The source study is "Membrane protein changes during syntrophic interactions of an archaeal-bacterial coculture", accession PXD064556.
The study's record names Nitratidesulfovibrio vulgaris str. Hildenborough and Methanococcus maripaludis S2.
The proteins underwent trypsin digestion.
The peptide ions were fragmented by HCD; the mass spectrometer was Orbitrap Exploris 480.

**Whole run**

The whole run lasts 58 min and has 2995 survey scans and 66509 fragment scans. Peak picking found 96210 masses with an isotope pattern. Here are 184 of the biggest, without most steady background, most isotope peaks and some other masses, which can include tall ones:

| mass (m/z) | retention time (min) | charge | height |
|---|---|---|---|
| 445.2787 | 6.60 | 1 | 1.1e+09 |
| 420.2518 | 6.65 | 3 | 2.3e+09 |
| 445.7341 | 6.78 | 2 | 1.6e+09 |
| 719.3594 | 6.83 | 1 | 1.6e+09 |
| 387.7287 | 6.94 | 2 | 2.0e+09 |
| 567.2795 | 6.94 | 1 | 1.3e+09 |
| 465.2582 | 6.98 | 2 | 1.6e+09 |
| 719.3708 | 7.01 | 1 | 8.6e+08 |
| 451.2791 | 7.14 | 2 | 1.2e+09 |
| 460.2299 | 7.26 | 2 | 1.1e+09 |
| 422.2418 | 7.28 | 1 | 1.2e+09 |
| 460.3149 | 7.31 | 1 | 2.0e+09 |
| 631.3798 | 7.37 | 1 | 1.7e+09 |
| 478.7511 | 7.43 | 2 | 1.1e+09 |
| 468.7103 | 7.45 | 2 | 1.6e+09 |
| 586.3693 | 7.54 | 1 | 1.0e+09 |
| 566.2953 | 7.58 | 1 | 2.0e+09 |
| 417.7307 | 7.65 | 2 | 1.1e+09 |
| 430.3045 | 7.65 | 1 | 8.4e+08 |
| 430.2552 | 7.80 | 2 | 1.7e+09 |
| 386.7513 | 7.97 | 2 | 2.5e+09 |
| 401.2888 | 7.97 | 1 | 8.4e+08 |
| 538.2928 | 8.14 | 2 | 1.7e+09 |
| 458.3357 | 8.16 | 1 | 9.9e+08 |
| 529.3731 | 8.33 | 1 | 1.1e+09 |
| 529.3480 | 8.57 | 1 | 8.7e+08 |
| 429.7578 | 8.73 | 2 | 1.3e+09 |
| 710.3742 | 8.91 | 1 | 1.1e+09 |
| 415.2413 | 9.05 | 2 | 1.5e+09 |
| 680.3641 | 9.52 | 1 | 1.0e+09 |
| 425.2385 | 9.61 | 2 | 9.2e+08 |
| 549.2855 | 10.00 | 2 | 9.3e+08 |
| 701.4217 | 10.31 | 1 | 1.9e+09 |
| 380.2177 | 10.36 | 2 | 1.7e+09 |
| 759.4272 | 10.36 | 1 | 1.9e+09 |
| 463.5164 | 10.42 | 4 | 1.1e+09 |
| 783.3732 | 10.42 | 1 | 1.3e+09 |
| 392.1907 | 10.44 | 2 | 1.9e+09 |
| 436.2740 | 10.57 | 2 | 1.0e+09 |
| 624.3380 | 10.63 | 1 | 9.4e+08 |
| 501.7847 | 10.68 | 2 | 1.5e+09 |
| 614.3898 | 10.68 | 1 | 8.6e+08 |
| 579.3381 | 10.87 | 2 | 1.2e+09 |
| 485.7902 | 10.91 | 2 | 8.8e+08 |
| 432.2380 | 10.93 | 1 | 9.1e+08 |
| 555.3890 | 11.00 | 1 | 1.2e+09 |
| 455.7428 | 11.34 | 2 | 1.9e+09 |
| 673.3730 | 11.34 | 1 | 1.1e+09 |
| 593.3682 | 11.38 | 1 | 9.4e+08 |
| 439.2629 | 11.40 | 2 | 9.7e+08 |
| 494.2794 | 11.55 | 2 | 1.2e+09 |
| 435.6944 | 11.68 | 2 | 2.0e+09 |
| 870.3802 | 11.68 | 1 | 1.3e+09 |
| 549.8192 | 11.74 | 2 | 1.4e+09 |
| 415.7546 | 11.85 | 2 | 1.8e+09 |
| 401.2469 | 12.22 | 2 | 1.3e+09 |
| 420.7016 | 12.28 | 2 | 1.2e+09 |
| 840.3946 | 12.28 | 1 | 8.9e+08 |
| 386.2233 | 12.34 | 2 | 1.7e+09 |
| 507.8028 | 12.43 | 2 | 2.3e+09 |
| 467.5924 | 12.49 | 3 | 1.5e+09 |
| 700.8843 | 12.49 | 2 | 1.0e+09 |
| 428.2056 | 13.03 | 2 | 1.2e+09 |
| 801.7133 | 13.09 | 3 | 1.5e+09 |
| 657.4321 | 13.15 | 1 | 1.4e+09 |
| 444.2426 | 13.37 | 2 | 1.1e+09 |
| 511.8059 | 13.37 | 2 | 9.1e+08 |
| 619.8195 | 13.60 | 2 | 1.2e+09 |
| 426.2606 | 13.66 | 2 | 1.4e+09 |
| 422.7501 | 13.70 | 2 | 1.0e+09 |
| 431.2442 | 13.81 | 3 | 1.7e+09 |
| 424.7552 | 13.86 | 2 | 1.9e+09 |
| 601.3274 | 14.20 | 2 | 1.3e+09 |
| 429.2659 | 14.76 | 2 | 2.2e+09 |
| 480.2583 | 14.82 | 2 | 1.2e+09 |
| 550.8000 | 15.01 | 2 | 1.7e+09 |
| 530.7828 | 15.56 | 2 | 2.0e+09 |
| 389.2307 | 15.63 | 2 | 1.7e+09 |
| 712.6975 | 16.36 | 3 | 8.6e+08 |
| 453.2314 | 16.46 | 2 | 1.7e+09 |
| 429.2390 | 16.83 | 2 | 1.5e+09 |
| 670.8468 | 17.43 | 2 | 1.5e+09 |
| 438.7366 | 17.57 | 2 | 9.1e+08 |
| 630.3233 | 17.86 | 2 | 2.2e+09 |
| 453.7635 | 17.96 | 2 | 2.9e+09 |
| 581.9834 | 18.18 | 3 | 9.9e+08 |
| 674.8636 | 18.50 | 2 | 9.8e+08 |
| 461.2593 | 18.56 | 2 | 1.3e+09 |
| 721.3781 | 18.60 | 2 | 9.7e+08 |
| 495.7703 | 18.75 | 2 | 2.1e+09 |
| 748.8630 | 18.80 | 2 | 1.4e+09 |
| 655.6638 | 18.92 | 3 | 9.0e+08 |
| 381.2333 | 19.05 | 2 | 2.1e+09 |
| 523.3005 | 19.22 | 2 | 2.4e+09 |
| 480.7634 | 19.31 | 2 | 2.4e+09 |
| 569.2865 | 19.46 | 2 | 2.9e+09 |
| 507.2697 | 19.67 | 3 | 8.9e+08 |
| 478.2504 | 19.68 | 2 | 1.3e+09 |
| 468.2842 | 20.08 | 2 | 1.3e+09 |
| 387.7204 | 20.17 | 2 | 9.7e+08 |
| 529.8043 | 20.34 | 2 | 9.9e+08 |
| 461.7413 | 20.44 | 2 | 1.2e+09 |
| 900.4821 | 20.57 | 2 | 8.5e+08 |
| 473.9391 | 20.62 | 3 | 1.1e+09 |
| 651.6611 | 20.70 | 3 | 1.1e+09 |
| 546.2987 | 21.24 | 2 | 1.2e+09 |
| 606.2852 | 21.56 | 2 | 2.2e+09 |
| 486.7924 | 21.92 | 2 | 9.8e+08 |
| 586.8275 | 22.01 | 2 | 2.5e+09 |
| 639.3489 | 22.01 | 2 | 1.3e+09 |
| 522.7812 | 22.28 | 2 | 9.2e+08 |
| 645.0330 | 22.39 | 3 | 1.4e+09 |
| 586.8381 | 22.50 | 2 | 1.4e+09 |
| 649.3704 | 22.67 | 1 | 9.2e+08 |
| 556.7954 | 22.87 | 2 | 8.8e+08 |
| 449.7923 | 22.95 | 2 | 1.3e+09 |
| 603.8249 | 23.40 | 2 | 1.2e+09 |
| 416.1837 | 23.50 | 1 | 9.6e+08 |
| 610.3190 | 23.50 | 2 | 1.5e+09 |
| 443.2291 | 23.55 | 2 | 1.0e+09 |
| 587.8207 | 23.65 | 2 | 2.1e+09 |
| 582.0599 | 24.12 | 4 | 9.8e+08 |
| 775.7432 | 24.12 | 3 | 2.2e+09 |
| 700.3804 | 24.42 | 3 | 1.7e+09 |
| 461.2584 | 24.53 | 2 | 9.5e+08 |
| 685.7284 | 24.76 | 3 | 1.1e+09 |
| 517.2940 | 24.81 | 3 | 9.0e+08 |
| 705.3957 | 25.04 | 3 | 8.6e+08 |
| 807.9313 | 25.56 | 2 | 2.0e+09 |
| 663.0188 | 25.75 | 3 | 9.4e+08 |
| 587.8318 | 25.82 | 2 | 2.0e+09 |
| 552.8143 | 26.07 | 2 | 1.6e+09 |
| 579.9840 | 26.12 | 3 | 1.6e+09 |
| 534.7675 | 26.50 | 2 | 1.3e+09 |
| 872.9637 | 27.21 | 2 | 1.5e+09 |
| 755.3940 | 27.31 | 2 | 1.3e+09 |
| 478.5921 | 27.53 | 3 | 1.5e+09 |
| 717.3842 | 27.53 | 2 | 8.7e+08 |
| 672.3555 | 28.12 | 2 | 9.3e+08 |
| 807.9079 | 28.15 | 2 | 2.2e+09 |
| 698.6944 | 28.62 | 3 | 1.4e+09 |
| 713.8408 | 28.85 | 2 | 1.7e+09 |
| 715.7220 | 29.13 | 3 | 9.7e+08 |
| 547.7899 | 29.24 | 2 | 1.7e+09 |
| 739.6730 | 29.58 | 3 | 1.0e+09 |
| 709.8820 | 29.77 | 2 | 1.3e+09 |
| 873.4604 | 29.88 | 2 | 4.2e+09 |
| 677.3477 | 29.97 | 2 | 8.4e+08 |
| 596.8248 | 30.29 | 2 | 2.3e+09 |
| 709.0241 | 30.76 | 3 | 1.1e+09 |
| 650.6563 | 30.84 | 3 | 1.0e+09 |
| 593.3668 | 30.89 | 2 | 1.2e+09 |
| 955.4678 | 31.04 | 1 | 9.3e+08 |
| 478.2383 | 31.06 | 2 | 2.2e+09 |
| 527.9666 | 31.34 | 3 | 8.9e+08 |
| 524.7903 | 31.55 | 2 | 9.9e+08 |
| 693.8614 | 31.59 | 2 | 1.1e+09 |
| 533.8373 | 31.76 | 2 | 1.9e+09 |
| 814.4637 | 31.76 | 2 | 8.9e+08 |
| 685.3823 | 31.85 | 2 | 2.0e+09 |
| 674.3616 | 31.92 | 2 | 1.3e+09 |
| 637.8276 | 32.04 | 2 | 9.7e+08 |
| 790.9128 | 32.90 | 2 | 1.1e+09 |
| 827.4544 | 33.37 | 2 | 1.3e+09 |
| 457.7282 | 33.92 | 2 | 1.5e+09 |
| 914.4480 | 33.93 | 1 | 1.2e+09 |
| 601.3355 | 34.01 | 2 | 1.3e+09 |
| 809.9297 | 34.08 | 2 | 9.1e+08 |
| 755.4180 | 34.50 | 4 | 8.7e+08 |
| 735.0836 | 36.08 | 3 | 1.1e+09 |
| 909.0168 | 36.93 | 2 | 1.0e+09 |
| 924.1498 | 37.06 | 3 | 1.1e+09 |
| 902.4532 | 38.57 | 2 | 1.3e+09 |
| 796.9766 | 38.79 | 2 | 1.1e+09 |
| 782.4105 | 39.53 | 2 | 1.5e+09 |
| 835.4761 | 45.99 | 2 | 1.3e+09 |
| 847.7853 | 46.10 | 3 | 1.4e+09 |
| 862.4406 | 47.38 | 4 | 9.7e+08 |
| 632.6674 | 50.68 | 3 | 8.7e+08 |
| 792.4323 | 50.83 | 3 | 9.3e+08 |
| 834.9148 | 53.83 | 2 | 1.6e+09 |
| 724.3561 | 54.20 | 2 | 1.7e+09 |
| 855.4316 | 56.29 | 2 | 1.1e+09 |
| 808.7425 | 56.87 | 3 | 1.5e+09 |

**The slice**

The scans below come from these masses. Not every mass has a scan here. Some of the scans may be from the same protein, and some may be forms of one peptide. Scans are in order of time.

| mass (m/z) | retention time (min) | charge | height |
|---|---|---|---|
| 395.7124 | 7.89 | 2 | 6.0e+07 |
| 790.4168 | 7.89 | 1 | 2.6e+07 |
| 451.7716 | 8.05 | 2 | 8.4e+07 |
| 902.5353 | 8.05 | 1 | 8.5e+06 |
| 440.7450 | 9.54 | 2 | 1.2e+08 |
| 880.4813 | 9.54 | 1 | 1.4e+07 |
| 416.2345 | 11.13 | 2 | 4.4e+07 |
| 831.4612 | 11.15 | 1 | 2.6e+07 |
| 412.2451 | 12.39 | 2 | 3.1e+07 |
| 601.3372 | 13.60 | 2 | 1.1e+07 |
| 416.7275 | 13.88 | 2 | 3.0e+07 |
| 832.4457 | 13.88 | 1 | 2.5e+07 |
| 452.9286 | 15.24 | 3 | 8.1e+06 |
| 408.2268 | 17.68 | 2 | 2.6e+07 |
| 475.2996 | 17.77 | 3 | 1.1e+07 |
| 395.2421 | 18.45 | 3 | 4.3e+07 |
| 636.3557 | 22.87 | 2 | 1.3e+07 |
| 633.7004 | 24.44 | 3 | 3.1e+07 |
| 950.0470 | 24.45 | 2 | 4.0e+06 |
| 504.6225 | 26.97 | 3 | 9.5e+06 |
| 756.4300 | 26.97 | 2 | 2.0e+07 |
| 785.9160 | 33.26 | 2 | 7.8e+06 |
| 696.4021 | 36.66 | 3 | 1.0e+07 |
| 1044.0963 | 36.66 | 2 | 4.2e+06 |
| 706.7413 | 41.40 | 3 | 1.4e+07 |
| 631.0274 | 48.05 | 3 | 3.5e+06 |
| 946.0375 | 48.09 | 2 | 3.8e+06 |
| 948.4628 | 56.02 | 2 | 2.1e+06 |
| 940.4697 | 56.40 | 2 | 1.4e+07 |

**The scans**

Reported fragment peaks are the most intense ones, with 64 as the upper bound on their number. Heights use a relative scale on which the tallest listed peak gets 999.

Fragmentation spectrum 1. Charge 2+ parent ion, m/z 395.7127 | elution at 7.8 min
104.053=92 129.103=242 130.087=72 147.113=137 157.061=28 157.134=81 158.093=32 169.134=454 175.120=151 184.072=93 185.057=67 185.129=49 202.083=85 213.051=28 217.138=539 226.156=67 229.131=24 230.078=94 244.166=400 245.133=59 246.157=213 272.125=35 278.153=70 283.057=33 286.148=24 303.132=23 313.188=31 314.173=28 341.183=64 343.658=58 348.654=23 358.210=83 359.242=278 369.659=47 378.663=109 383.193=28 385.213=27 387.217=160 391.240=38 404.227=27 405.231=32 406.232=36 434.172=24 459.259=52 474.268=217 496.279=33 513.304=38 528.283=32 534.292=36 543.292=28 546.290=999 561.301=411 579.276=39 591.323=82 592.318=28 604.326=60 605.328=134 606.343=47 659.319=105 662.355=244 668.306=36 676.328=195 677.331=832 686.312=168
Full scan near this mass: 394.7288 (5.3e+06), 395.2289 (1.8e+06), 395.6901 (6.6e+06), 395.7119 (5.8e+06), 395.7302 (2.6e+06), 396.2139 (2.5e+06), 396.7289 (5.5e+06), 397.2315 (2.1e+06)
Annotation: 104.053 Imm-M, 129.103 y1-H2O, 130.087 y1-NH3, 147.113 y1, 217.138 a2, 226.156 y2-H2O, 244.166 y2, 245.133 b2, 303.132 int(STN), 341.183 y3-NH3, 358.210 y3, 434.172 int(MSTN), 459.259 y4, 528.283 y5-H2O, 546.290 y5, 659.319 y6-H2O, 677.331 y6
Likeliest peptide: IMSTNPK (high, 99%)
Source protein: Large ribosomal subunit protein eL18 (rpl18e, Q6LXM7, Methanococcus maripaludis)
Another precursor seems to contribute: NDSDLAR, charge 2, m/z 395.69; its peaks: 175.120 y1, 230.078 b2, 246.157 y2, 359.242 y3, 474.268 y4, 561.301 y5, 676.328 y6

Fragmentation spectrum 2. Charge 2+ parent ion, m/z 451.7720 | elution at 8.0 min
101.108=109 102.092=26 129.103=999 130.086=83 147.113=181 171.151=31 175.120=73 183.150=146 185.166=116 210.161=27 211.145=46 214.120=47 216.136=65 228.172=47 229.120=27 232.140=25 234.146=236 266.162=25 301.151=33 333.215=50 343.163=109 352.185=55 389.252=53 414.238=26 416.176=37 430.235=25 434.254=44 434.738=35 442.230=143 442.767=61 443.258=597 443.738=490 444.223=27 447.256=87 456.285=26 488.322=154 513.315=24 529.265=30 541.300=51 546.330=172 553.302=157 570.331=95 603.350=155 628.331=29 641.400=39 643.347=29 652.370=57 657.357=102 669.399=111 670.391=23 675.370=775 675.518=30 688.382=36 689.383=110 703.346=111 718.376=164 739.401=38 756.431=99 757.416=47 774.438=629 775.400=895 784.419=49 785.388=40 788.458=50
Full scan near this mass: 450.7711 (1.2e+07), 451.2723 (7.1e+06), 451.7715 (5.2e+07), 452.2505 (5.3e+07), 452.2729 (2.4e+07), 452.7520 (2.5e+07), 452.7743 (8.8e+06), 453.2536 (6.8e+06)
Annotation: 101.108 a1, 129.103 y1-H2O, 130.086 y1-NH3, 147.113 y1, 210.161 b2-H2O, 211.145 b2-NH3, 214.120 int(VN), 216.136 y2-H2O, 228.172 b2, 229.120 int(VE), 234.146 y2, 333.215 y3, 343.163 int(EVN), 430.235 y4-NH3, 442.230 int(VEVN), 442.767 p-H2O 2+, 443.258 p-NH3 2+, 447.256 y4, 456.285 b4, 546.330 y5, 553.302 b5-NH3, 570.331 b5, 641.400 a6, 652.370 b6-NH3, 657.357 y6-H2O, 669.399 b6, 675.370 y6, 739.401 b7-NH3, 756.431 b7, 757.416 y7-NH3, 774.438 y7
Likeliest peptide: KVEVNVSK (high, 99%)
Source protein: Large ribosomal subunit protein eL18 (rpl18e, Q6LXM7, Methanococcus maripaludis)
Another precursor seems to contribute: KGDDVITR, charge 2, m/z 452.25; its peaks: 175.120 y1, 301.151 b3, 389.252 y3, 488.322 y4, 603.350 y5, 628.331 b6, 718.376 y6, 775.400 y7

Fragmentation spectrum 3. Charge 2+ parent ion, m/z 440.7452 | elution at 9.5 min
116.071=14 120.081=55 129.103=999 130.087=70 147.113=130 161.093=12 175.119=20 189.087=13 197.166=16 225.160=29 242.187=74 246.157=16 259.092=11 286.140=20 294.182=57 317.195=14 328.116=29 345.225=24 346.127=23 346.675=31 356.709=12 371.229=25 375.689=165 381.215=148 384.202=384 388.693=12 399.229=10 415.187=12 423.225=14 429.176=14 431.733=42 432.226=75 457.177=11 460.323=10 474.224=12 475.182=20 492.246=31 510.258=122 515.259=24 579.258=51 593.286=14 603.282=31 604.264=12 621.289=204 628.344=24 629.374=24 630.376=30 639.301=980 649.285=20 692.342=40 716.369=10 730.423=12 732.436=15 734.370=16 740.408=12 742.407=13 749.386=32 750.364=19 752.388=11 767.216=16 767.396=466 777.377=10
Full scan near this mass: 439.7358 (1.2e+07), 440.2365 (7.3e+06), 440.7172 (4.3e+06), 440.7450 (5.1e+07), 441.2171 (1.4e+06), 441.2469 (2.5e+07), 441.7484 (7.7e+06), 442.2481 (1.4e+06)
Annotation: 120.081 Imm-F, 129.103 y1-H2O, 130.087 y1-NH3, 147.113 y1, 225.160 b2-NH3, 242.187 b2, 259.092 int(EE), 294.182 y2, 328.116 int(EES-H2O), 346.127 int(EES), 371.229 b3, 375.689 y6-NH3 2+, 381.215 y3, 384.202 y6 2+, 474.224 int(KEES), 492.246 y4-H2O, 510.258 y4, 621.289 y5-H2O, 639.301 y5, 716.369 b6-H2O, 734.370 b6, 749.386 y6-H2O, 750.364 y6-NH3, 767.396 y6
Likeliest peptide: LKEESFK (high, 99%)
Source protein: Large ribosomal subunit protein eL18 (rpl18e, Q6LXM7, Methanococcus maripaludis)

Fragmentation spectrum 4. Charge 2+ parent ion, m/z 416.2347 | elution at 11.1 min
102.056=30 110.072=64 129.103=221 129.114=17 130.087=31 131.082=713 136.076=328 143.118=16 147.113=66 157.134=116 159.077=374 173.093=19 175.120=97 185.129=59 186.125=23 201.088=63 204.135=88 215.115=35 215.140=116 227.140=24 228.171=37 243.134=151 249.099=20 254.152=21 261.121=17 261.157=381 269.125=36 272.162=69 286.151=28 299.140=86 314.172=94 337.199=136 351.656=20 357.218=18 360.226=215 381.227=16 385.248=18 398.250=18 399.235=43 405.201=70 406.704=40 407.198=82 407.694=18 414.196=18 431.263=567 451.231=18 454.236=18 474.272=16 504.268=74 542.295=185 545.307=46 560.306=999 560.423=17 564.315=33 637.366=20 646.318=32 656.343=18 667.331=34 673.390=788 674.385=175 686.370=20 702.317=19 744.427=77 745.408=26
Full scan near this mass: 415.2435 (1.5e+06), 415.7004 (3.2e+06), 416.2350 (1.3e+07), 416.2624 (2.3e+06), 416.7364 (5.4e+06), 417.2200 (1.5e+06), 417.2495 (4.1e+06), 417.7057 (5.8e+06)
Annotation: 102.056 Imm-E, 129.103 y1-H2O, 130.087 y1-NH3, 131.082 a2, 147.113 y1, 157.134 int(AI-CO), 159.077 b2, 173.093 int(EA-CO), 185.129 int(AI), 186.125 y2-H2O, 201.088 int(EA), 204.135 y2, 215.140 int(IE-CO), 243.134 int(IE), 254.152 b3-H2O, 261.157 y3, 272.162 b3, 314.172 int(AIE), 337.199 y7 2+, 360.226 y4, 431.263 y5, 454.236 b5-H2O, 542.295 y6-H2O, 560.306 y6, 673.390 y7, 744.427 y8
Likeliest peptide: SAIEAVGGK (high, 99%)
Source protein: Large ribosomal subunit protein eL18 (rpl18e, Q6LXM7, Methanococcus maripaludis)

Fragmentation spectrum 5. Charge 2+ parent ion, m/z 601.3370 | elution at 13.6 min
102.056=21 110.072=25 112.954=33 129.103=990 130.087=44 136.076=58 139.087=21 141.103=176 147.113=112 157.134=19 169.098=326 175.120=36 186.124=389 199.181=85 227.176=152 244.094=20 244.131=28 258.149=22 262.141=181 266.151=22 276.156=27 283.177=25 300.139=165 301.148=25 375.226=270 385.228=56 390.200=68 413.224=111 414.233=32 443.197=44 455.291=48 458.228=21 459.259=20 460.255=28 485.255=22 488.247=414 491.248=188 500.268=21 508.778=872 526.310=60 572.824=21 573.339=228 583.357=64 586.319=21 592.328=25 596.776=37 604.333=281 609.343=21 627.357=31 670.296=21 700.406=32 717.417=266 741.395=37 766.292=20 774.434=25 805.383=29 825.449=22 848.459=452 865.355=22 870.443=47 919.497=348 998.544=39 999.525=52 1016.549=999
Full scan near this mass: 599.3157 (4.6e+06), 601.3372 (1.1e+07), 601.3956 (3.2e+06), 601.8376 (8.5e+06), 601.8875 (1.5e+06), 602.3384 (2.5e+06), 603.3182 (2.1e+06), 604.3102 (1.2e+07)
Annotation: 102.056 Imm-E, 129.103 y1-H2O, 130.087 y1-NH3, 147.113 y1, 169.098 b2-NH3, 186.124 b2, 199.181 int(IL-CO), 227.176 int(IL), 244.094 int(NE), 258.149 y2-H2O, 266.151 b3-NH3, 276.156 y2, 283.177 b3, 300.139 int(PAM), 390.200 y3, 413.224 int(PAMI), 458.228 int(LTNE), 460.255 y8 2+, 485.255 b5, 491.248 y4, 500.268 y9-NH3 2+, 508.778 y9 2+, 526.310 int(PAMIL), 572.824 y10 2+, 586.319 y5-H2O, 592.328 p-H2O 2+, 604.333 y5, 627.357 int(PAMILT), 717.417 y6, 848.459 y7, 919.497 y8, 998.544 y9-H2O, 999.525 y9-NH3, 1016.549 y9
Likeliest peptide: GKPAMILTNEK (high, 99%)
Source protein: Diaminopimelate decarboxylase (lysA, Q6LXZ3, Methanococcus maripaludis)

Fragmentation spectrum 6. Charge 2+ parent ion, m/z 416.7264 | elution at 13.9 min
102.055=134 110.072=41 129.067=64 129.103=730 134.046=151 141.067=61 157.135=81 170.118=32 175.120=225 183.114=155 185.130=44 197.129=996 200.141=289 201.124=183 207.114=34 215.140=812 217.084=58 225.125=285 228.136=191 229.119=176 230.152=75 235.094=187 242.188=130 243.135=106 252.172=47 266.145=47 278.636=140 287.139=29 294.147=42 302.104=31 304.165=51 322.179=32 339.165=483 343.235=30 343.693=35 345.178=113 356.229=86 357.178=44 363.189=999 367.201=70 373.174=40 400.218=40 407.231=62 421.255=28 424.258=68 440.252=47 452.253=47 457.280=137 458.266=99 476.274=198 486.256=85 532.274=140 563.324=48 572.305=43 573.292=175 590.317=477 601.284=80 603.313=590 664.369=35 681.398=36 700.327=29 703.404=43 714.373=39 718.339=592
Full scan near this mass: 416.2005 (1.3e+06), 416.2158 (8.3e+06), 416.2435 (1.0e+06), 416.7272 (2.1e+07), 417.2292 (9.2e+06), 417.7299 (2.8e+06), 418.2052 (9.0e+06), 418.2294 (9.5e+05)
Annotation: 102.055 a1, 134.046 y1, 200.141 int(LN-CO), 215.140 a2, 217.084 y2-H2O, 225.125 b2-H2O, 228.136 int(LN), 230.152 int(KT), 235.094 y2, 242.188 int(IK), 243.135 b2, 339.165 b3-H2O, 343.235 int(IKT), 343.693 y6-NH3 2+, 345.178 y3-H2O, 356.229 int(NIK), 357.178 b3, 363.189 y3, 452.253 b4-H2O, 457.280 int(NIKT), 458.266 y4-H2O, 476.274 y4, 572.305 y5-H2O, 573.292 y5-NH3, 590.317 y5, 681.398 b6-H2O, 703.404 y6
Likeliest peptide: ELNIKTD (high, 99%)
Source protein: Uncharacterized protein (MMP0292, Q6M0H8, Methanococcus maripaludis)

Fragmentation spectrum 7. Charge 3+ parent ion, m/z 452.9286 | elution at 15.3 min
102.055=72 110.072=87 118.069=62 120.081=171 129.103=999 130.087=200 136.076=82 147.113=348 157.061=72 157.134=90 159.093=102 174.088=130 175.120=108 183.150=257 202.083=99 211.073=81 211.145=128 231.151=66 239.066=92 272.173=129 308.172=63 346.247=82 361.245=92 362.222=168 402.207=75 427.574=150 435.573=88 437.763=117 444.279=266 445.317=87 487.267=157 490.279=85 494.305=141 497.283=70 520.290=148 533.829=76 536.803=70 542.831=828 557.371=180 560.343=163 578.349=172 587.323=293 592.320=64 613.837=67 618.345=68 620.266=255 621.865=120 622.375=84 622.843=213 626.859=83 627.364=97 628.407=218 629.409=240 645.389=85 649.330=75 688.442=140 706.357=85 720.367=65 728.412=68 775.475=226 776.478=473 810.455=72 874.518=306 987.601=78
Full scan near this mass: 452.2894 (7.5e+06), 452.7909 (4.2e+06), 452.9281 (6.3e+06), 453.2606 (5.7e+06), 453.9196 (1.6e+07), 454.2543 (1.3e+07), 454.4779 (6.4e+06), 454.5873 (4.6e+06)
Annotation: 129.103 y1-H2O, 130.087 y1-NH3, 147.113 y1, 159.093 Imm-W, 174.088 a2, 202.083 b2, 346.247 y3, 362.222 y9 3+, 437.763 y7 2+, 445.317 y4, 494.305 y8 2+, 533.829 y9-H2O 2+, 542.831 y9 2+, 560.343 y5, 578.349 y10 2+, 621.865 y11 2+, 688.442 y6, 874.518 y7, 987.601 y8
Likeliest peptide: NSAPIWKDVAKK (high, 99%)
Source protein: Large ribosomal subunit protein eL18 (rpl18e, Q6LXM7, Methanococcus maripaludis)
Another precursor seems to contribute: KFAPVTIK, charge 2, m/z 452.29; its peaks: 361.245 y3, 557.371 y5, 628.407 y6, 775.475 y7

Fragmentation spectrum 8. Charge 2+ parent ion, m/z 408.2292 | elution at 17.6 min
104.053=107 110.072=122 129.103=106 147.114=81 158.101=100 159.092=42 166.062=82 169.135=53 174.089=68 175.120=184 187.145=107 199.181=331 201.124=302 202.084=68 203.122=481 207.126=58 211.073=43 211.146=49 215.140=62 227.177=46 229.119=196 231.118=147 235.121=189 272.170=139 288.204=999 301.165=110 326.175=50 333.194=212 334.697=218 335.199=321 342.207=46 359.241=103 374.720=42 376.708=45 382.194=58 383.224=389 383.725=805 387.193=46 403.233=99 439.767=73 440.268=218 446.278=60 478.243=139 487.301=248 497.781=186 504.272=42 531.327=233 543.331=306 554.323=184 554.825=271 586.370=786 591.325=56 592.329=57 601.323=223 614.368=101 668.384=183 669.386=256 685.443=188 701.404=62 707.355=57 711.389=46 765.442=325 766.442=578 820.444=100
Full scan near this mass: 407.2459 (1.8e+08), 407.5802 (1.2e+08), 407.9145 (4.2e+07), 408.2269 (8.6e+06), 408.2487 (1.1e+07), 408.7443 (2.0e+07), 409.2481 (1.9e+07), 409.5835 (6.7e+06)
Against scan 7, the neutral mass is about 541.32 Da lighter. Recurring here: scan 7's b2 and y1. Moved by the same mass, divided by the ion's charge: scan 7's y7 to 333.194 (y2 here), y8 to 446.278 (y3 here), y9 2+ to 272.170 (y4 2+ here).
Annotation: 129.103 y1-H2O, 147.114 y1, 159.092 Imm-W, 174.089 a2, 202.084 b2, 272.170 y4 2+, 333.194 y2, 446.278 y3, 543.331 y4, 614.368 y5, 701.404 y6
Likeliest peptide: NSAPIWK (fairly high, 90%)
Source protein: Large ribosomal subunit protein eL18 (rpl18e, Q6LXM7, Methanococcus maripaludis)
Another precursor seems to contribute: ILDLPHKDLR, charge 3, m/z 407.25; its peaks: 175.120 y1, 227.177 b2, 288.204 y2, 342.207 b3, 403.233 y3, 531.327 y4, 668.384 y5, 765.442 y6

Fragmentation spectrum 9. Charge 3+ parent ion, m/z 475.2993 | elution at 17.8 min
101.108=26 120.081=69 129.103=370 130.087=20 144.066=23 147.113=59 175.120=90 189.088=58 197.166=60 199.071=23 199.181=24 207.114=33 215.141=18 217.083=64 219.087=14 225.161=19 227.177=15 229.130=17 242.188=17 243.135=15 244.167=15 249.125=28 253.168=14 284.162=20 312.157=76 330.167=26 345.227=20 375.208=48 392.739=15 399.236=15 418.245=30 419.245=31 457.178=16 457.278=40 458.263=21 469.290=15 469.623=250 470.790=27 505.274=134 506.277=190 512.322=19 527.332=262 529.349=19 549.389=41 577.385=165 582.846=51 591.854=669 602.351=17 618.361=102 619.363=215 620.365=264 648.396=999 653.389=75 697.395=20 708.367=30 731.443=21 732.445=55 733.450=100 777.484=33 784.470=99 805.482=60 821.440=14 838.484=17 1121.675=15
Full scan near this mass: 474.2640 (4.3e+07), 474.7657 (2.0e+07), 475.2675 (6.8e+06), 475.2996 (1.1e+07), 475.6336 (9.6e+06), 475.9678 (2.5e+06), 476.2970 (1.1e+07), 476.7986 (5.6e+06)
Annotation: 101.108 a1, 175.120 y1, 215.141 int(LE-CO), 225.161 b2-NH3, 229.130 y2-NH3, 242.188 b2, 243.135 int(LE), 345.227 y3, 392.739 y8 2+, 399.236 int(EIR), 469.623 p-NH3 3+, 470.790 y9 2+, 512.322 y5-NH3, 527.332 y10 2+, 529.349 y5, 582.846 y11-H2O 2+, 591.854 y11 2+, 648.396 y12 2+, 784.470 y8
Likeliest peptide: KLEIRPGTALVAR (high, 99%)
Source protein: Thiamine biosynthesis protein ThiS (DVU_0136, Q72FS7, Nitratidesulfovibrio vulgaris)

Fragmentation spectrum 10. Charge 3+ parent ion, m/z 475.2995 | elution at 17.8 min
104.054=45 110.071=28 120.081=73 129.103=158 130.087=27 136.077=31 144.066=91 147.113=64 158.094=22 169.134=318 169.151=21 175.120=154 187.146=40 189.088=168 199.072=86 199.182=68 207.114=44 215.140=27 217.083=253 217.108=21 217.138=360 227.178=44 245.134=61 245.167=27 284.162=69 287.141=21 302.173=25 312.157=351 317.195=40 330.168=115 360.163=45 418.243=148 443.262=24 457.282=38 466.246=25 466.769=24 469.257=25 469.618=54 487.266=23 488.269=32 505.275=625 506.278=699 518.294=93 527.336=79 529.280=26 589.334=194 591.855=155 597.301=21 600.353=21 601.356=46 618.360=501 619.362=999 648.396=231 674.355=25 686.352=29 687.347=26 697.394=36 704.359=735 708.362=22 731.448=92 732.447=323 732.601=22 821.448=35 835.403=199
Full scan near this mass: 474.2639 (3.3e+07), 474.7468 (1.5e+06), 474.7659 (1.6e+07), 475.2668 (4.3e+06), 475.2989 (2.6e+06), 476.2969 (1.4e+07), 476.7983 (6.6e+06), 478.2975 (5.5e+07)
Same precursor as scan 9 and at about the same time. The peaks in common include scan 9's y1, y10 2+, y11 2+ and y12 2+.
Annotation: 158.094 y1-NH3, 175.120 y1, 469.618 p-NH3 3+, 527.336 y10 2+, 591.855 y11 2+, 648.396 y12 2+
Likeliest peptide: KLEIRPGTALVAR (fairly high, 90%)
Source protein: Thiamine biosynthesis protein ThiS (DVU_0136, Q72FS7, Nitratidesulfovibrio vulgaris)
Another precursor seems to contribute: LMDATLER, charge 2, m/z 474.75; its peaks: 518.294 y4, 589.334 y5, 704.359 y6, 835.403 y7

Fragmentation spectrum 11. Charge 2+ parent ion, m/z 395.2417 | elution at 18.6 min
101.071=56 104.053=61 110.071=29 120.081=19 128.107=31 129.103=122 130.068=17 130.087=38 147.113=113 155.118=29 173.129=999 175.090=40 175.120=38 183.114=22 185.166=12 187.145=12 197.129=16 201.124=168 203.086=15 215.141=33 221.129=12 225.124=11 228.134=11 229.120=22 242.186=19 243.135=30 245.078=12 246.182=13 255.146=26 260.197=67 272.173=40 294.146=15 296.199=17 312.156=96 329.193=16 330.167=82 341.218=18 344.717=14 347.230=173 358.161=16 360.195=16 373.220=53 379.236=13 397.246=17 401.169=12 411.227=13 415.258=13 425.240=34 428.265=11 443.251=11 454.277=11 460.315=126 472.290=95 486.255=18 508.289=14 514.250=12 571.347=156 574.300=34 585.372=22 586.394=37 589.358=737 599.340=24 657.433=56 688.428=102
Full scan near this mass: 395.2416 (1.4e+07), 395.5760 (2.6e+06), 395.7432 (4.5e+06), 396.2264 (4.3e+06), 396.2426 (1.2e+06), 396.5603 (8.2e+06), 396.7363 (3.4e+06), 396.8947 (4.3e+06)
Annotation: 129.103 y1-H2O, 130.087 y1-NH3, 147.113 y1, 173.129 a2, 183.114 b2-H2O, 201.124 b2, 215.141 int(EI-CO), 225.124 int(EI-H2O), 229.120 int(VE), 243.135 int(EI), 260.197 y2, 312.156 b3-H2O, 330.167 b3, 344.717 y6 2+, 347.230 y3, 415.258 a4, 425.240 b4-H2O, 443.251 b4, 460.315 y4, 571.347 y5-H2O, 589.358 y5, 688.428 y6
Likeliest peptide: TVEISIK (high, 99%)
Source protein: Uncharacterized protein (MMP0292, Q6M0H8, Methanococcus maripaludis)
Another precursor seems to contribute: LKDEILVTPR, charge 3, m/z 395.24; its peaks: 175.120 y1, 242.186 b2, 272.173 y2, 373.220 y3, 472.290 y4, 486.255 b4, 585.372 y5, 599.340 b5

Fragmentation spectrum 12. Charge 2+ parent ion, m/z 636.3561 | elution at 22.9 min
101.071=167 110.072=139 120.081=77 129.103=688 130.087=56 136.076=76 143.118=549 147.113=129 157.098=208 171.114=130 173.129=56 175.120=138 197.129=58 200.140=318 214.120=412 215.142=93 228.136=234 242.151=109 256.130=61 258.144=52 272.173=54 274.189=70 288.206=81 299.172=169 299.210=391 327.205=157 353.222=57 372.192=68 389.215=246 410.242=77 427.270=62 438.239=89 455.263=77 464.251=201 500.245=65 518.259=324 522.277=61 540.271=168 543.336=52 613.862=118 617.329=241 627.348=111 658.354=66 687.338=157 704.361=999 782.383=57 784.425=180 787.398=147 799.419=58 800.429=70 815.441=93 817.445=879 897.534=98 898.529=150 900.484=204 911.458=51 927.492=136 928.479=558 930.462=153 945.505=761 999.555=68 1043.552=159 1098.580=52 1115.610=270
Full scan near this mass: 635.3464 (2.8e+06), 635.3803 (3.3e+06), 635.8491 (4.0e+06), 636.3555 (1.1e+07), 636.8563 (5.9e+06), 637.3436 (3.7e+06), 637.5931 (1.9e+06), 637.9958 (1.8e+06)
Annotation: 101.071 Imm-Q, 129.103 a2, 130.087 y1-NH3, 143.118 int(GI-CO), 147.113 y1, 157.098 b2, 171.114 int(GI), 214.120 b3, 242.151 int(IQ), 258.144 y2-NH3, 299.172 int(GIQ), 299.210 a4, 327.205 b4, 372.192 y3-NH3, 389.215 y3, 427.270 a5, 438.239 b5-NH3, 455.263 b5, 464.251 y8-H2O 2+, 500.245 y4-H2O, 518.259 y4, 617.329 y5, 627.348 p-H2O 2+, 687.338 y6-NH3, 704.361 y6, 817.445 y7, 927.492 y8-H2O, 928.479 y8-NH3, 945.505 y8, 1098.580 y10-NH3, 1115.610 y10
Likeliest peptide: GVGIQLSVENQK (high, 99%)
Source protein: Uncharacterized protein (MMP0292, Q6M0H8, Methanococcus maripaludis)
Another precursor seems to contribute: ATTVLEDATVPR, charge 2, m/z 636.84; its peaks: 175.120 y1, 272.173 y2, 658.354 y6, 787.398 y7, 900.484 y8, 999.555 y9

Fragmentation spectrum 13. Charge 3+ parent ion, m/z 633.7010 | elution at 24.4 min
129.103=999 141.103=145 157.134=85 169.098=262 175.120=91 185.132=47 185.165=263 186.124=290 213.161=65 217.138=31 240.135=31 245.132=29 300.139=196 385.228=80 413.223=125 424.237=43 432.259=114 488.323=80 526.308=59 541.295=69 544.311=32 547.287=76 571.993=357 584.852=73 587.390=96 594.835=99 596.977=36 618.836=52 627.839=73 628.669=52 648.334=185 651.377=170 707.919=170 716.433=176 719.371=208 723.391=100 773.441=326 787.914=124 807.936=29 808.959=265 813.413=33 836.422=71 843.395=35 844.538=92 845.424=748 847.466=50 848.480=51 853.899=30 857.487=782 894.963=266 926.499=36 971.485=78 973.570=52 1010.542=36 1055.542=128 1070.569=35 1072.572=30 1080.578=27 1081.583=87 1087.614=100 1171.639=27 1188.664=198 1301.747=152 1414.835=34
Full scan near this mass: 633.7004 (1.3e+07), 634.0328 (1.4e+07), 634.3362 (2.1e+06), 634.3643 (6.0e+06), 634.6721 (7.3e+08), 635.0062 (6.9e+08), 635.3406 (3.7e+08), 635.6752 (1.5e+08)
Against scan 5, this peptide measures about 697.42 Da heavier. The peaks in common include scan 5's b2. Shifted by that mass: scan 5's y2 to 973.570 (y8 here), y3 to 1087.614 (y9 here), y4 to 1188.664 (y10 here), y5 to 1301.747 (y11 here), y6 to 1414.835 (y12 here).
Annotation: 169.098 b2-NH3, 175.120 y1, 186.124 b2, 217.138 int(MI-CO), 245.132 int(MI), 300.139 int(PAM), 413.223 int(PAMI), 488.323 y4, 526.308 int(PAMIL), 544.311 y9 2+, 571.993 y15 3+, 587.390 y5, 594.835 y10 2+, 648.334 b12-NH3 2+, 651.377 y11 2+, 707.919 y12 2+, 716.433 y6, 773.441 y13 2+, 808.959 y14 2+, 848.480 y15-H2O 2+, 857.487 y15 2+, 973.570 y8, 1087.614 y9, 1171.639 y10-NH3, 1188.664 y10, 1301.747 y11, 1414.835 y12
Likeliest peptide: GKPAMILTNEKEVSLIR (high, 99%)
Source protein: Diaminopimelate decarboxylase (lysA, Q6LXZ3, Methanococcus maripaludis)
Another precursor seems to contribute: LVDEARELEKATDAVSR, charge 3, m/z 634.67; its peaks: 213.161 b2, 432.259 y4, 547.287 y5, 719.371 y7, 813.413 b7, 847.466 y8, 926.499 b8, 1055.542 b9

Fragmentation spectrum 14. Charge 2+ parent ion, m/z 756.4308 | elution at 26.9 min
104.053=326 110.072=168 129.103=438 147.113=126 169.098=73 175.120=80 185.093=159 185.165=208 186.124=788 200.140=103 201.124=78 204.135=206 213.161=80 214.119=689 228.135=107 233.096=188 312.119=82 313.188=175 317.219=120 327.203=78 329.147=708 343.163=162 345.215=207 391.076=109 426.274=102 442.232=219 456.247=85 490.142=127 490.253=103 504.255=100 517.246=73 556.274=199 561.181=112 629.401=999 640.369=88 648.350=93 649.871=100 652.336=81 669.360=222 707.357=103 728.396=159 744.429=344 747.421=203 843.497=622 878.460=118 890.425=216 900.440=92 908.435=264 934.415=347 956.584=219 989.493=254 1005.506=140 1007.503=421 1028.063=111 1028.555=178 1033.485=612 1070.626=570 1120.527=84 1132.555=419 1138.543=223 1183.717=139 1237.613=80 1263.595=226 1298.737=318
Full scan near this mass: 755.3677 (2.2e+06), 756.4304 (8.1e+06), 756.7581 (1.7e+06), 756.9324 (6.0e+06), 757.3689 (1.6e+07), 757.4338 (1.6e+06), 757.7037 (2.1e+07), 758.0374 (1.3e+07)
Annotation: 129.103 y1-H2O, 147.113 y1, 185.093 int(PS), 185.165 int(IV-CO), 186.124 a2, 200.140 int(IN-CO), 204.135 y2, 213.161 int(IV), 214.119 b2, 228.135 int(IN), 312.119 b3-NH3, 313.188 int(PSK), 317.219 y3, 327.203 int(NIV), 329.147 b3, 343.163 int(DIN), 426.274 int(PSKI), 442.232 b4, 456.247 int(DINI), 556.274 b5, 629.401 y6, 649.871 y12 2+, 652.336 b6-NH3, 669.360 b6, 744.429 y7, 747.421 p-H2O 2+, 843.497 y8, 956.584 y9, 1070.626 y10, 1183.717 y11, 1298.737 y12
Likeliest peptide: NVDINIVDPSKIGK (high, 99%)
Source protein: Uncharacterized protein (MMP0292, Q6M0H8, Methanococcus maripaludis)

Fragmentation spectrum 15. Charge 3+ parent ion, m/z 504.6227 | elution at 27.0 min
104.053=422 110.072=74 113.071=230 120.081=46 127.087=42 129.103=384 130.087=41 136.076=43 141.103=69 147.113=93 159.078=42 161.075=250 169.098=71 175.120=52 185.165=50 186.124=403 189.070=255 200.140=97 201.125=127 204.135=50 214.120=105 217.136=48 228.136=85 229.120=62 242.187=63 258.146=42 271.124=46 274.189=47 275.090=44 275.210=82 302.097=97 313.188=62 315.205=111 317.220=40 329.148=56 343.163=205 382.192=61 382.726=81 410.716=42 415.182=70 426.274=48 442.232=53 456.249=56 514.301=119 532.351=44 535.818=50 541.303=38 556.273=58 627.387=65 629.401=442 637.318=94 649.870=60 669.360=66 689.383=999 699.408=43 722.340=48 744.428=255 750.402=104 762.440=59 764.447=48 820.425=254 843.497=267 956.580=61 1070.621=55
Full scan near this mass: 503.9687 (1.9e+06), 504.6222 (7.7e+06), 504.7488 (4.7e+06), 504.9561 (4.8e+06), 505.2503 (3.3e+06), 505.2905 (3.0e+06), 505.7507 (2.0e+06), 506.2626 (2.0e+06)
The same neutral mass as scan 14, at another charge and at about the same time. The peaks in common include that scan's y2, y3, y6, y7, y8, y9, y10 and y12 2+.
Annotation: 129.103 y1-H2O, 130.087 y1-NH3, 147.113 y1, 186.124 a2, 204.135 y2, 214.120 b2, 313.188 int(PSK), 315.205 y6 2+, 317.220 y3, 329.148 b3, 343.163 int(DIN), 426.274 int(PSKI), 442.232 b4, 456.249 int(DINI), 532.351 y5, 535.818 y10 2+, 556.273 b5, 629.401 y6, 649.870 y12 2+, 669.360 b6, 699.408 y13 2+, 744.428 y7, 843.497 y8, 956.580 y9, 1070.621 y10
Likeliest peptide: NVDINIVDPSKIGK (high, 99%)
Source protein: Uncharacterized protein (MMP0292, Q6M0H8, Methanococcus maripaludis)

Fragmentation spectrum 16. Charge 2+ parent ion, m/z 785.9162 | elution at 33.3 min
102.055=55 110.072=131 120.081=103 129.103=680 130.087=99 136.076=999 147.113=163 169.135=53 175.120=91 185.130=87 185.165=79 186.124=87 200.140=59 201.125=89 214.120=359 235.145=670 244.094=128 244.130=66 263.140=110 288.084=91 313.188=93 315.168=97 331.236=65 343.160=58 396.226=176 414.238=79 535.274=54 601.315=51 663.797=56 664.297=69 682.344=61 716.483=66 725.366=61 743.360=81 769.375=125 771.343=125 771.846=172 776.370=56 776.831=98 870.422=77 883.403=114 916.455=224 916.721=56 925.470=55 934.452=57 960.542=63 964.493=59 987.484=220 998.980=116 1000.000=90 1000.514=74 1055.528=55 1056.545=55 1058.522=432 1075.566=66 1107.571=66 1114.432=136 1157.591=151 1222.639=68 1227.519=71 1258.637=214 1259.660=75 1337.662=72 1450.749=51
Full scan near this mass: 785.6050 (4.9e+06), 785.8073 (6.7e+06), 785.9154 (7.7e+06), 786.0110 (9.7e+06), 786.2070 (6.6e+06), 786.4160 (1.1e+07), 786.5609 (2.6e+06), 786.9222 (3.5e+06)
Annotation: 102.055 Imm-E, 120.081 Imm-F, 129.103 y1-H2O, 130.087 y1-NH3, 147.113 y1, 186.124 a2, 200.140 y2-H2O, 201.125 y2-NH3, 214.120 b2, 313.188 b3, 315.168 int(NVT), 396.226 b4-H2O, 414.238 b4, 535.274 y5, 682.344 y6, 769.375 y7, 987.484 y9, 1058.522 y10, 1157.591 y11, 1258.637 y12
Likeliest peptide: VNVTVAAFSFSETAK (high, 99%)
Source protein: Large ribosomal subunit protein eL18 (rpl18e, Q6LXM7, Methanococcus maripaludis)

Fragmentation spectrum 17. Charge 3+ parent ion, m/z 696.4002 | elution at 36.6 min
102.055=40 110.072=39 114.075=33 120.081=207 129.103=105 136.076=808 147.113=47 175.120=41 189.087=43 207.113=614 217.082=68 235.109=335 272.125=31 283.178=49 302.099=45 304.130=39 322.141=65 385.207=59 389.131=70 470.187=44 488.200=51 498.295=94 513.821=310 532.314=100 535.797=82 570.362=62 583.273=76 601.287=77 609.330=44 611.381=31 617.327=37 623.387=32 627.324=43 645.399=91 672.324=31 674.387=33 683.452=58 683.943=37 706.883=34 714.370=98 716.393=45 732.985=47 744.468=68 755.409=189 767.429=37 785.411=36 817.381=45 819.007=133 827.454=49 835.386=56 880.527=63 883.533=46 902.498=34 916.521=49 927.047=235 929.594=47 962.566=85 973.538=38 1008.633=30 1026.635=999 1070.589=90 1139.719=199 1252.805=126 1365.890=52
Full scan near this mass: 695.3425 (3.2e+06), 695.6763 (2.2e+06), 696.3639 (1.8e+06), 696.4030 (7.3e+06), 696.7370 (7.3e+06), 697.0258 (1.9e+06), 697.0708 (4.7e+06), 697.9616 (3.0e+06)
Annotation: 102.055 Imm-E, 129.103 y1-H2O, 136.076 Imm-Y, 147.113 y1, 189.087 int(SE-CO), 207.113 a2, 217.082 int(SE), 235.109 b2, 272.125 int(GDV), 283.178 int(PGK), 302.099 int(EGD), 304.130 b3-H2O, 322.141 b3, 385.207 int(GDVL), 389.131 int(SEGD), 513.821 y11 2+, 532.314 y6, 570.362 y12 2+, 645.399 y7, 683.452 y14 2+, 732.985 y15 2+, 744.468 y8, 817.381 b8-H2O, 819.007 y17 2+, 835.386 b8, 883.533 y18 2+, 927.047 y19 2+, 929.594 y10, 962.566 y20 2+, 1008.633 y11-H2O, 1026.635 y11, 1139.719 y12, 1252.805 y13, 1365.890 y14
Likeliest peptide: YASEGDVLLIPGKVLGAGSLK (low, 50%); alternatively YASEGDVILIPGKVLGAGSLK (low, 50%)
Leucine and isoleucine cannot be told apart here.
Source protein: Large ribosomal subunit protein eL18 (rpl18e, Q6LXM7, Methanococcus maripaludis)

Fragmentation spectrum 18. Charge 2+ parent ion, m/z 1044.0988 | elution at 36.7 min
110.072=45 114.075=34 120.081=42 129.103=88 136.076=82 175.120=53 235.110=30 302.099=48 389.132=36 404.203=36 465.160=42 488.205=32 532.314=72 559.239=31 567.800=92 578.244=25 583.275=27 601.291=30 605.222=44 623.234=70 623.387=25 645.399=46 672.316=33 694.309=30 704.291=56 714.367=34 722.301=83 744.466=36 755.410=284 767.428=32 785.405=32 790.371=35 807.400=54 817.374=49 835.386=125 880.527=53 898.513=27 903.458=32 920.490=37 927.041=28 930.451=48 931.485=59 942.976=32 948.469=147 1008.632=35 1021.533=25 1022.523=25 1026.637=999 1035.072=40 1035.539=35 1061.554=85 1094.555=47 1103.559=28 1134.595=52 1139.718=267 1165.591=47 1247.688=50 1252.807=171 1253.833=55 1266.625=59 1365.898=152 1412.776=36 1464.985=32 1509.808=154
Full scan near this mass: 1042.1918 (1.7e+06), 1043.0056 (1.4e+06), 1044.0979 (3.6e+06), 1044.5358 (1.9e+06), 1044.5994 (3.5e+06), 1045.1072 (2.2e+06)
Annotation: 129.103 y1-H2O, 136.076 Imm-Y, 235.110 b2, 302.099 int(EGD), 389.132 int(SEGD), 532.314 y6, 605.222 b6-H2O, 623.234 b6, 645.399 y7, 694.309 a7, 704.291 b7-H2O, 722.301 b7, 744.466 y8, 817.374 b8-H2O, 835.386 b8, 927.041 y19 2+, 930.451 b9-H2O, 948.469 b9, 1008.632 y11-H2O, 1026.637 y11, 1035.072 p-H2O 2+, 1061.554 b10, 1139.718 y12, 1252.807 y13, 1365.898 y14, 1464.985 y15
Likeliest peptide: YASEGDVLLIPGKVLGAGSLK (low, 45%); alternatively YASEGDVILIPGKVLGAGSLK (low, 45%)
Leucine and isoleucine cannot be told apart here.
Source protein: Large ribosomal subunit protein eL18 (rpl18e, Q6LXM7, Methanococcus maripaludis)
Another precursor seems to contribute: LDGRDIHIVDLPGTYSLTAYTQEEVVAR, charge 3, m/z 1044.54; its peaks: 175.120 y1, 931.485 y8, 1094.555 y9, 1134.595 b10, 1165.591 y10, 1247.688 b11

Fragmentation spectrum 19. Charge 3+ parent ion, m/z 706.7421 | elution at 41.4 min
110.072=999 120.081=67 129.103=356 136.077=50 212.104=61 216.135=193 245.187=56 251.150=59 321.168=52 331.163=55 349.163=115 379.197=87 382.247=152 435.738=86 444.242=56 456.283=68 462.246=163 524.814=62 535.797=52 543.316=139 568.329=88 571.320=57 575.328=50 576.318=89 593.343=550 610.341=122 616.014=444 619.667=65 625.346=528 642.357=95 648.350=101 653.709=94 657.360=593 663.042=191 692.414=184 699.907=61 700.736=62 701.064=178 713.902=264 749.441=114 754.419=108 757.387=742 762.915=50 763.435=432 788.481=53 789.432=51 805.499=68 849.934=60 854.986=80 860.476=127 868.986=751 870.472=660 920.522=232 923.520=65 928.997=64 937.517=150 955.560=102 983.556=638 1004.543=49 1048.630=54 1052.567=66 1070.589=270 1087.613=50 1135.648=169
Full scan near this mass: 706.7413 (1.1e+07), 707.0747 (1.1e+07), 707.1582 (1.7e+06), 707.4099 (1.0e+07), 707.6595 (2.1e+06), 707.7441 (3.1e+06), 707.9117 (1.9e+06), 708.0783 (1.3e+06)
Annotation: 110.072 Imm-H, 212.104 int(PN), 216.135 int(SK), 245.187 y2, 251.150 int(HL), 331.163 int(SKD), 349.163 int(PNH), 379.197 b7 2+, 382.247 y3, 435.738 b8 2+, 456.283 int(KDIV), 462.246 int(PNHL), 524.814 y9 2+, 535.797 b10 2+, 568.329 y10 2+, 571.320 b5, 576.318 y5-NH3, 593.343 y5, 642.357 b6, 648.350 b12-H2O 2+, 657.360 b12 2+, 692.414 y6, 700.736 p-H2O 3+, 701.064 p-NH3 3+, 713.902 b13 2+, 757.387 b7, 763.435 b14 2+, 805.499 y7, 860.476 b16-NH3 2+, 868.986 b16 2+, 870.472 b8, 920.522 y8, 928.997 b17-NH3 2+, 937.517 b17 2+, 955.560 a9, 983.556 b9, 1048.630 y9, 1070.589 b10, 1135.648 y10
Likeliest peptide: ARETLADLISKDIVPNHLL (high, 99%)
Source protein: Diaminopimelate decarboxylase (lysA, Q6LXZ3, Methanococcus maripaludis)

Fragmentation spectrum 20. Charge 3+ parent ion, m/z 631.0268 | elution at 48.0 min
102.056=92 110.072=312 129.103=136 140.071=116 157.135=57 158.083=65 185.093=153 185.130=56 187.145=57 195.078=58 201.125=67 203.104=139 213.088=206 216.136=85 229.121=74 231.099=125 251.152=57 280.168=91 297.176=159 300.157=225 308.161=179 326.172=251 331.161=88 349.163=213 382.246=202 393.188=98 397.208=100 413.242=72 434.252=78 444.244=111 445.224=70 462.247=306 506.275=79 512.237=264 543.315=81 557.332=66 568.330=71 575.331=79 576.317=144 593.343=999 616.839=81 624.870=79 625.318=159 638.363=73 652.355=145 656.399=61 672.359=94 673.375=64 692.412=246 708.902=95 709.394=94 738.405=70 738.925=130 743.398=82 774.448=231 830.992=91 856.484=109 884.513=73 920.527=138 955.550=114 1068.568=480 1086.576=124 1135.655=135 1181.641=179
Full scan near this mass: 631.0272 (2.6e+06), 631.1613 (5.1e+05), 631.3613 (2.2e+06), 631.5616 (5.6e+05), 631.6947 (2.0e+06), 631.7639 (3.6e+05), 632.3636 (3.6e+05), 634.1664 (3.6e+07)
Against scan 19, the neutral mass is about 227.15 Da lighter. The peaks in common include scan 19's y3, y5, y6, y8, y10 and y10 2+.
Annotation: 102.056 a1, 110.072 Imm-H, 157.135 int(LA-CO), 185.130 int(LA), 201.125 int(IS), 203.104 a2, 213.088 b2-H2O, 216.136 int(SK), 229.121 int(DL), 231.099 b2, 251.152 int(HL), 297.176 y5 2+, 300.157 int(LAD), 326.172 b3-H2O, 331.161 int(SKD), 349.163 int(PNH), 382.246 y3, 397.208 b4-H2O, 413.242 int(LADL), 462.247 int(PNHL), 512.237 b5-H2O, 568.330 y10 2+, 576.317 y5-NH3, 593.343 y5, 624.870 y11 2+, 625.318 b6-H2O, 692.412 y6, 738.405 b7-H2O, 738.925 y13 2+, 774.448 y14 2+, 830.992 y15 2+, 920.527 y8, 1068.568 b10-H2O, 1086.576 b10, 1135.655 y10, 1181.641 b11-H2O
Likeliest peptide: ETLADLISKDIVPNHLL (high, 99%)
Source protein: Diaminopimelate decarboxylase (lysA, Q6LXZ3, Methanococcus maripaludis)

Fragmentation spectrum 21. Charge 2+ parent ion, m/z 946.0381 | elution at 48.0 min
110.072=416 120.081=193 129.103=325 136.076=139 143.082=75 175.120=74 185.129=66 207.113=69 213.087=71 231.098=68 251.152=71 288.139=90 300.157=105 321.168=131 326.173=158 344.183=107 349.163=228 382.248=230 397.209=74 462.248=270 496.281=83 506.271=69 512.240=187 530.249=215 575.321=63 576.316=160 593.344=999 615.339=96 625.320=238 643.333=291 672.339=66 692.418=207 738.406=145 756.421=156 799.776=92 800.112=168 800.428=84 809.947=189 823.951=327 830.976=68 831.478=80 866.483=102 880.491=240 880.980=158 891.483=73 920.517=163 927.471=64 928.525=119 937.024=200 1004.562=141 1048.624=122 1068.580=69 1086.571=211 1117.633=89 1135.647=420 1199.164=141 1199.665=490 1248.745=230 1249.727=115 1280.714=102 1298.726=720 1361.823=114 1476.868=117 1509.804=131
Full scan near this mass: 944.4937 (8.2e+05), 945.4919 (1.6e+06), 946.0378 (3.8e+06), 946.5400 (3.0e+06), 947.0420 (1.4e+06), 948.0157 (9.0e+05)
The same neutral mass as scan 20, in a different charge state and at about the same time. Recurring here: that scan's b2, b10, y3, y5, y6, y8, y10 and y15 2+.
Annotation: 110.072 Imm-H, 185.129 int(LA), 213.087 b2-H2O, 231.098 b2, 251.152 int(HL), 300.157 int(LAD), 326.173 b3-H2O, 344.183 b3, 349.163 int(PNH), 382.248 y3, 397.209 b4-H2O, 462.248 int(PNHL), 496.281 y4, 512.240 b5-H2O, 530.249 b5, 576.316 y5-NH3, 593.344 y5, 615.339 a6, 625.320 b6-H2O, 643.333 b6, 692.418 y6, 738.406 b7-H2O, 756.421 b7, 823.951 b15 2+, 830.976 y15 2+, 831.478 y15 2+ 13C, 880.491 b16 2+, 920.517 y8, 937.024 p-H2O 2+, 1048.624 y9, 1068.580 b10-H2O, 1086.571 b10, 1117.633 y10-H2O, 1135.647 y10, 1199.665 b11, 1248.745 y11, 1280.714 b12-H2O, 1298.726 b12, 1361.823 y12, 1476.868 y13, 1509.804 b14
Likeliest peptide: ETLADLISKDIVPNHLL (high, 99%)
Source protein: Diaminopimelate decarboxylase (lysA, Q6LXZ3, Methanococcus maripaludis)

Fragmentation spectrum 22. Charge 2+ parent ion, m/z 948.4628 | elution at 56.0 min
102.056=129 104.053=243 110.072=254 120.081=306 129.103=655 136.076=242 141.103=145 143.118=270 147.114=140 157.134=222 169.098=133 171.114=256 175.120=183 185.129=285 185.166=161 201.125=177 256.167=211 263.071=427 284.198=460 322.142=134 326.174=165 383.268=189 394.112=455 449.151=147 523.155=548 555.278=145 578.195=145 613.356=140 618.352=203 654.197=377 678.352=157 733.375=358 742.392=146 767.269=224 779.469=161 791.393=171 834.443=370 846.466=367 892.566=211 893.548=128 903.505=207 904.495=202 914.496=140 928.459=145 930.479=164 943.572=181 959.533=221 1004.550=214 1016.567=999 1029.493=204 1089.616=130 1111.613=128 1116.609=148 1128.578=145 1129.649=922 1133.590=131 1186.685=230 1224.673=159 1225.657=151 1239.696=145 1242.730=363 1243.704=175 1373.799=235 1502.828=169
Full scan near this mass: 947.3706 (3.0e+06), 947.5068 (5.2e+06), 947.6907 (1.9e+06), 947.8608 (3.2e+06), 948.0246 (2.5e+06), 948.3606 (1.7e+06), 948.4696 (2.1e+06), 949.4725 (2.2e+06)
Annotation: 102.056 Imm-E, 104.053 Imm-M, 129.103 y1-H2O, 147.114 y1, 263.071 b2, 284.198 int(ILG), 394.112 b3, 523.155 b4, 613.356 y11-NH3 2+, 618.352 y5, 654.197 b5, 733.375 y6, 846.466 y7, 1016.567 y9, 1129.649 y10, 1242.730 y11, 1502.828 y13
Likeliest peptide: M(ox)DMEMILGLIDTLEQK (high, 98%)
Source protein: Uncharacterized protein (MMP0292, Q6M0H8, Methanococcus maripaludis)

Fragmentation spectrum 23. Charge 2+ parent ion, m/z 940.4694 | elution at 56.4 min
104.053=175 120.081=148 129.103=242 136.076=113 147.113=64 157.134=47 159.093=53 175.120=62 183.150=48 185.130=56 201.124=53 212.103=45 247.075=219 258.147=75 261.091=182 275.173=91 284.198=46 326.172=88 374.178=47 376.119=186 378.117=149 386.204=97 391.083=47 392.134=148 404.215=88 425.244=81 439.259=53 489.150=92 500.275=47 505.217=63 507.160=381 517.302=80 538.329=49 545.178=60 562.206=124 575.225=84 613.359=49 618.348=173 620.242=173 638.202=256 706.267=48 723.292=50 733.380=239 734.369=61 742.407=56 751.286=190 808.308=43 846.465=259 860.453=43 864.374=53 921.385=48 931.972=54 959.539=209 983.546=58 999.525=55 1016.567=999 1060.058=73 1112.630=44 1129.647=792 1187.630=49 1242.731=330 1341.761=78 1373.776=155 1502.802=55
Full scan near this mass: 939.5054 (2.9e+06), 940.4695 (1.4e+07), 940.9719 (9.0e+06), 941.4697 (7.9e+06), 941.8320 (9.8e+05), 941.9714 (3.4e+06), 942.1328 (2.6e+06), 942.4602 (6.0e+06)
Compared with scan 22, this peptide measures about 15.99 Da lighter. The peaks in common include scan 22's y1, y5, y6, y7, y9, y10, y11 and y13. Shifted by that mass: that scan's b3 to 378.117, b4 to 507.160, b5 to 638.202.
Annotation: 104.053 Imm-M, 129.103 y1-H2O, 147.113 y1, 247.075 b2, 258.147 y2-NH3, 261.091 int(ME), 275.173 y2, 284.198 int(ILG), 374.178 int(EMI), 376.119 int(DME), 378.117 b3, 386.204 y3-H2O, 392.134 int(MEM), 404.215 y3, 489.150 b4-H2O, 500.275 y4-NH3, 505.217 int(MEMI), 507.160 b4, 517.302 y4, 613.359 y11-NH3 2+, 618.348 y5, 638.202 b5, 723.292 a6, 733.380 y6, 751.286 b6, 846.465 y7, 864.374 b7, 921.385 b8, 959.539 y8, 999.525 y9-NH3, 1016.567 y9, 1112.630 y10-NH3, 1129.647 y10, 1242.731 y11, 1373.776 y12, 1502.802 y13
Likeliest peptide: MDMEMILGLIDTLEQK (high, 99%)
Source protein: Uncharacterized protein (MMP0292, Q6M0H8, Methanococcus maripaludis)

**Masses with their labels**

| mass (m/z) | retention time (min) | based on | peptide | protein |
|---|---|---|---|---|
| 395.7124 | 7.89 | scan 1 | IMSTNPK | rpl18e |
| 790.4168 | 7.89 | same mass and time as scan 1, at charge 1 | IMSTNPK | rpl18e |
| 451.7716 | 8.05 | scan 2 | KVEVNVSK | rpl18e |
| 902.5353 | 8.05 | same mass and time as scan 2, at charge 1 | KVEVNVSK | rpl18e |
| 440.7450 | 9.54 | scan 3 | LKEESFK | rpl18e |
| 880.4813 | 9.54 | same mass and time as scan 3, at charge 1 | LKEESFK | rpl18e |
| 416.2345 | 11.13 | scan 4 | SAIEAVGGK | rpl18e |
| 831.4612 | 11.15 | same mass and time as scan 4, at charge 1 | SAIEAVGGK | rpl18e |
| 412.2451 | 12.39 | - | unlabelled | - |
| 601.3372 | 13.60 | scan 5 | GKPAMILTNEK | lysA |
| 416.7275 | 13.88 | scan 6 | ELNIKTD | Uncharacterized protein (Q6M0H8) |
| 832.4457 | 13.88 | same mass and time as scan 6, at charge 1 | ELNIKTD | Uncharacterized protein (Q6M0H8) |
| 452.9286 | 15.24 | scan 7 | NSAPIWKDVAKK | rpl18e |
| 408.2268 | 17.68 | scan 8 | NSAPIWK | rpl18e |
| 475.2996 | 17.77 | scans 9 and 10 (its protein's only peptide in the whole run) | KLEIRPGTALVAR | Thiamine biosynthesis protein ThiS (Q72FS7) (rests on one peptide) |
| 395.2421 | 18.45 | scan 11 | TVEISIK | Uncharacterized protein (Q6M0H8) |
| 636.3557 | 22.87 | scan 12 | GVGIQLSVENQK | Uncharacterized protein (Q6M0H8) |
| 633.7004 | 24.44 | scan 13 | GKPAMILTNEKEVSLIR | lysA |
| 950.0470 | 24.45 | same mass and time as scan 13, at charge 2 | GKPAMILTNEKEVSLIR | lysA |
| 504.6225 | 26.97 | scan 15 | NVDINIVDPSKIGK | Uncharacterized protein (Q6M0H8) |
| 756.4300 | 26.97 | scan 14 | NVDINIVDPSKIGK | Uncharacterized protein (Q6M0H8) |
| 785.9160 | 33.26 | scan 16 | VNVTVAAFSFSETAK | rpl18e |
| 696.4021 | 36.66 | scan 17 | YASEGDVLLIPGKVLGAGSLK (I or L uncertain) | rpl18e |
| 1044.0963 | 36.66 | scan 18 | YASEGDVLLIPGKVLGAGSLK (I or L uncertain) | rpl18e |
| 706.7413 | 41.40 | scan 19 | ARETLADLISKDIVPNHLL | lysA |
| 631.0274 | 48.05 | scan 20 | ETLADLISKDIVPNHLL | lysA |
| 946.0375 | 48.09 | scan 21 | ETLADLISKDIVPNHLL | lysA |
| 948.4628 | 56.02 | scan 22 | M(ox)DMEMILGLIDTLEQK | Uncharacterized protein (Q6M0H8) |
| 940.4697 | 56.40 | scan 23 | MDMEMILGLIDTLEQK | Uncharacterized protein (Q6M0H8) |

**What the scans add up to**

- Scans 1, 2, 3, 4, 7, 8, 16, 17 and 18: 8 peptides of Large ribosomal subunit protein eL18 (rpl18e, Q6LXM7, Methanococcus maripaludis). These scans cover residues 4-10, 18-36, 44-51 and 55-99 of its 120 residues.
- Scans 5, 13, 19, 20 and 21: 4 peptides of Diaminopimelate decarboxylase (lysA, Q6LXZ3, Methanococcus maripaludis). These scans cover residues 401-436 of its 436 residues.
- Scans 6, 11, 12, 14, 15, 22 and 23: 5 peptides of Uncharacterized protein (MMP0292, Q6M0H8, Methanococcus maripaludis). These scans cover residues 1-35, 38-51 and 55-61 of its 61 residues.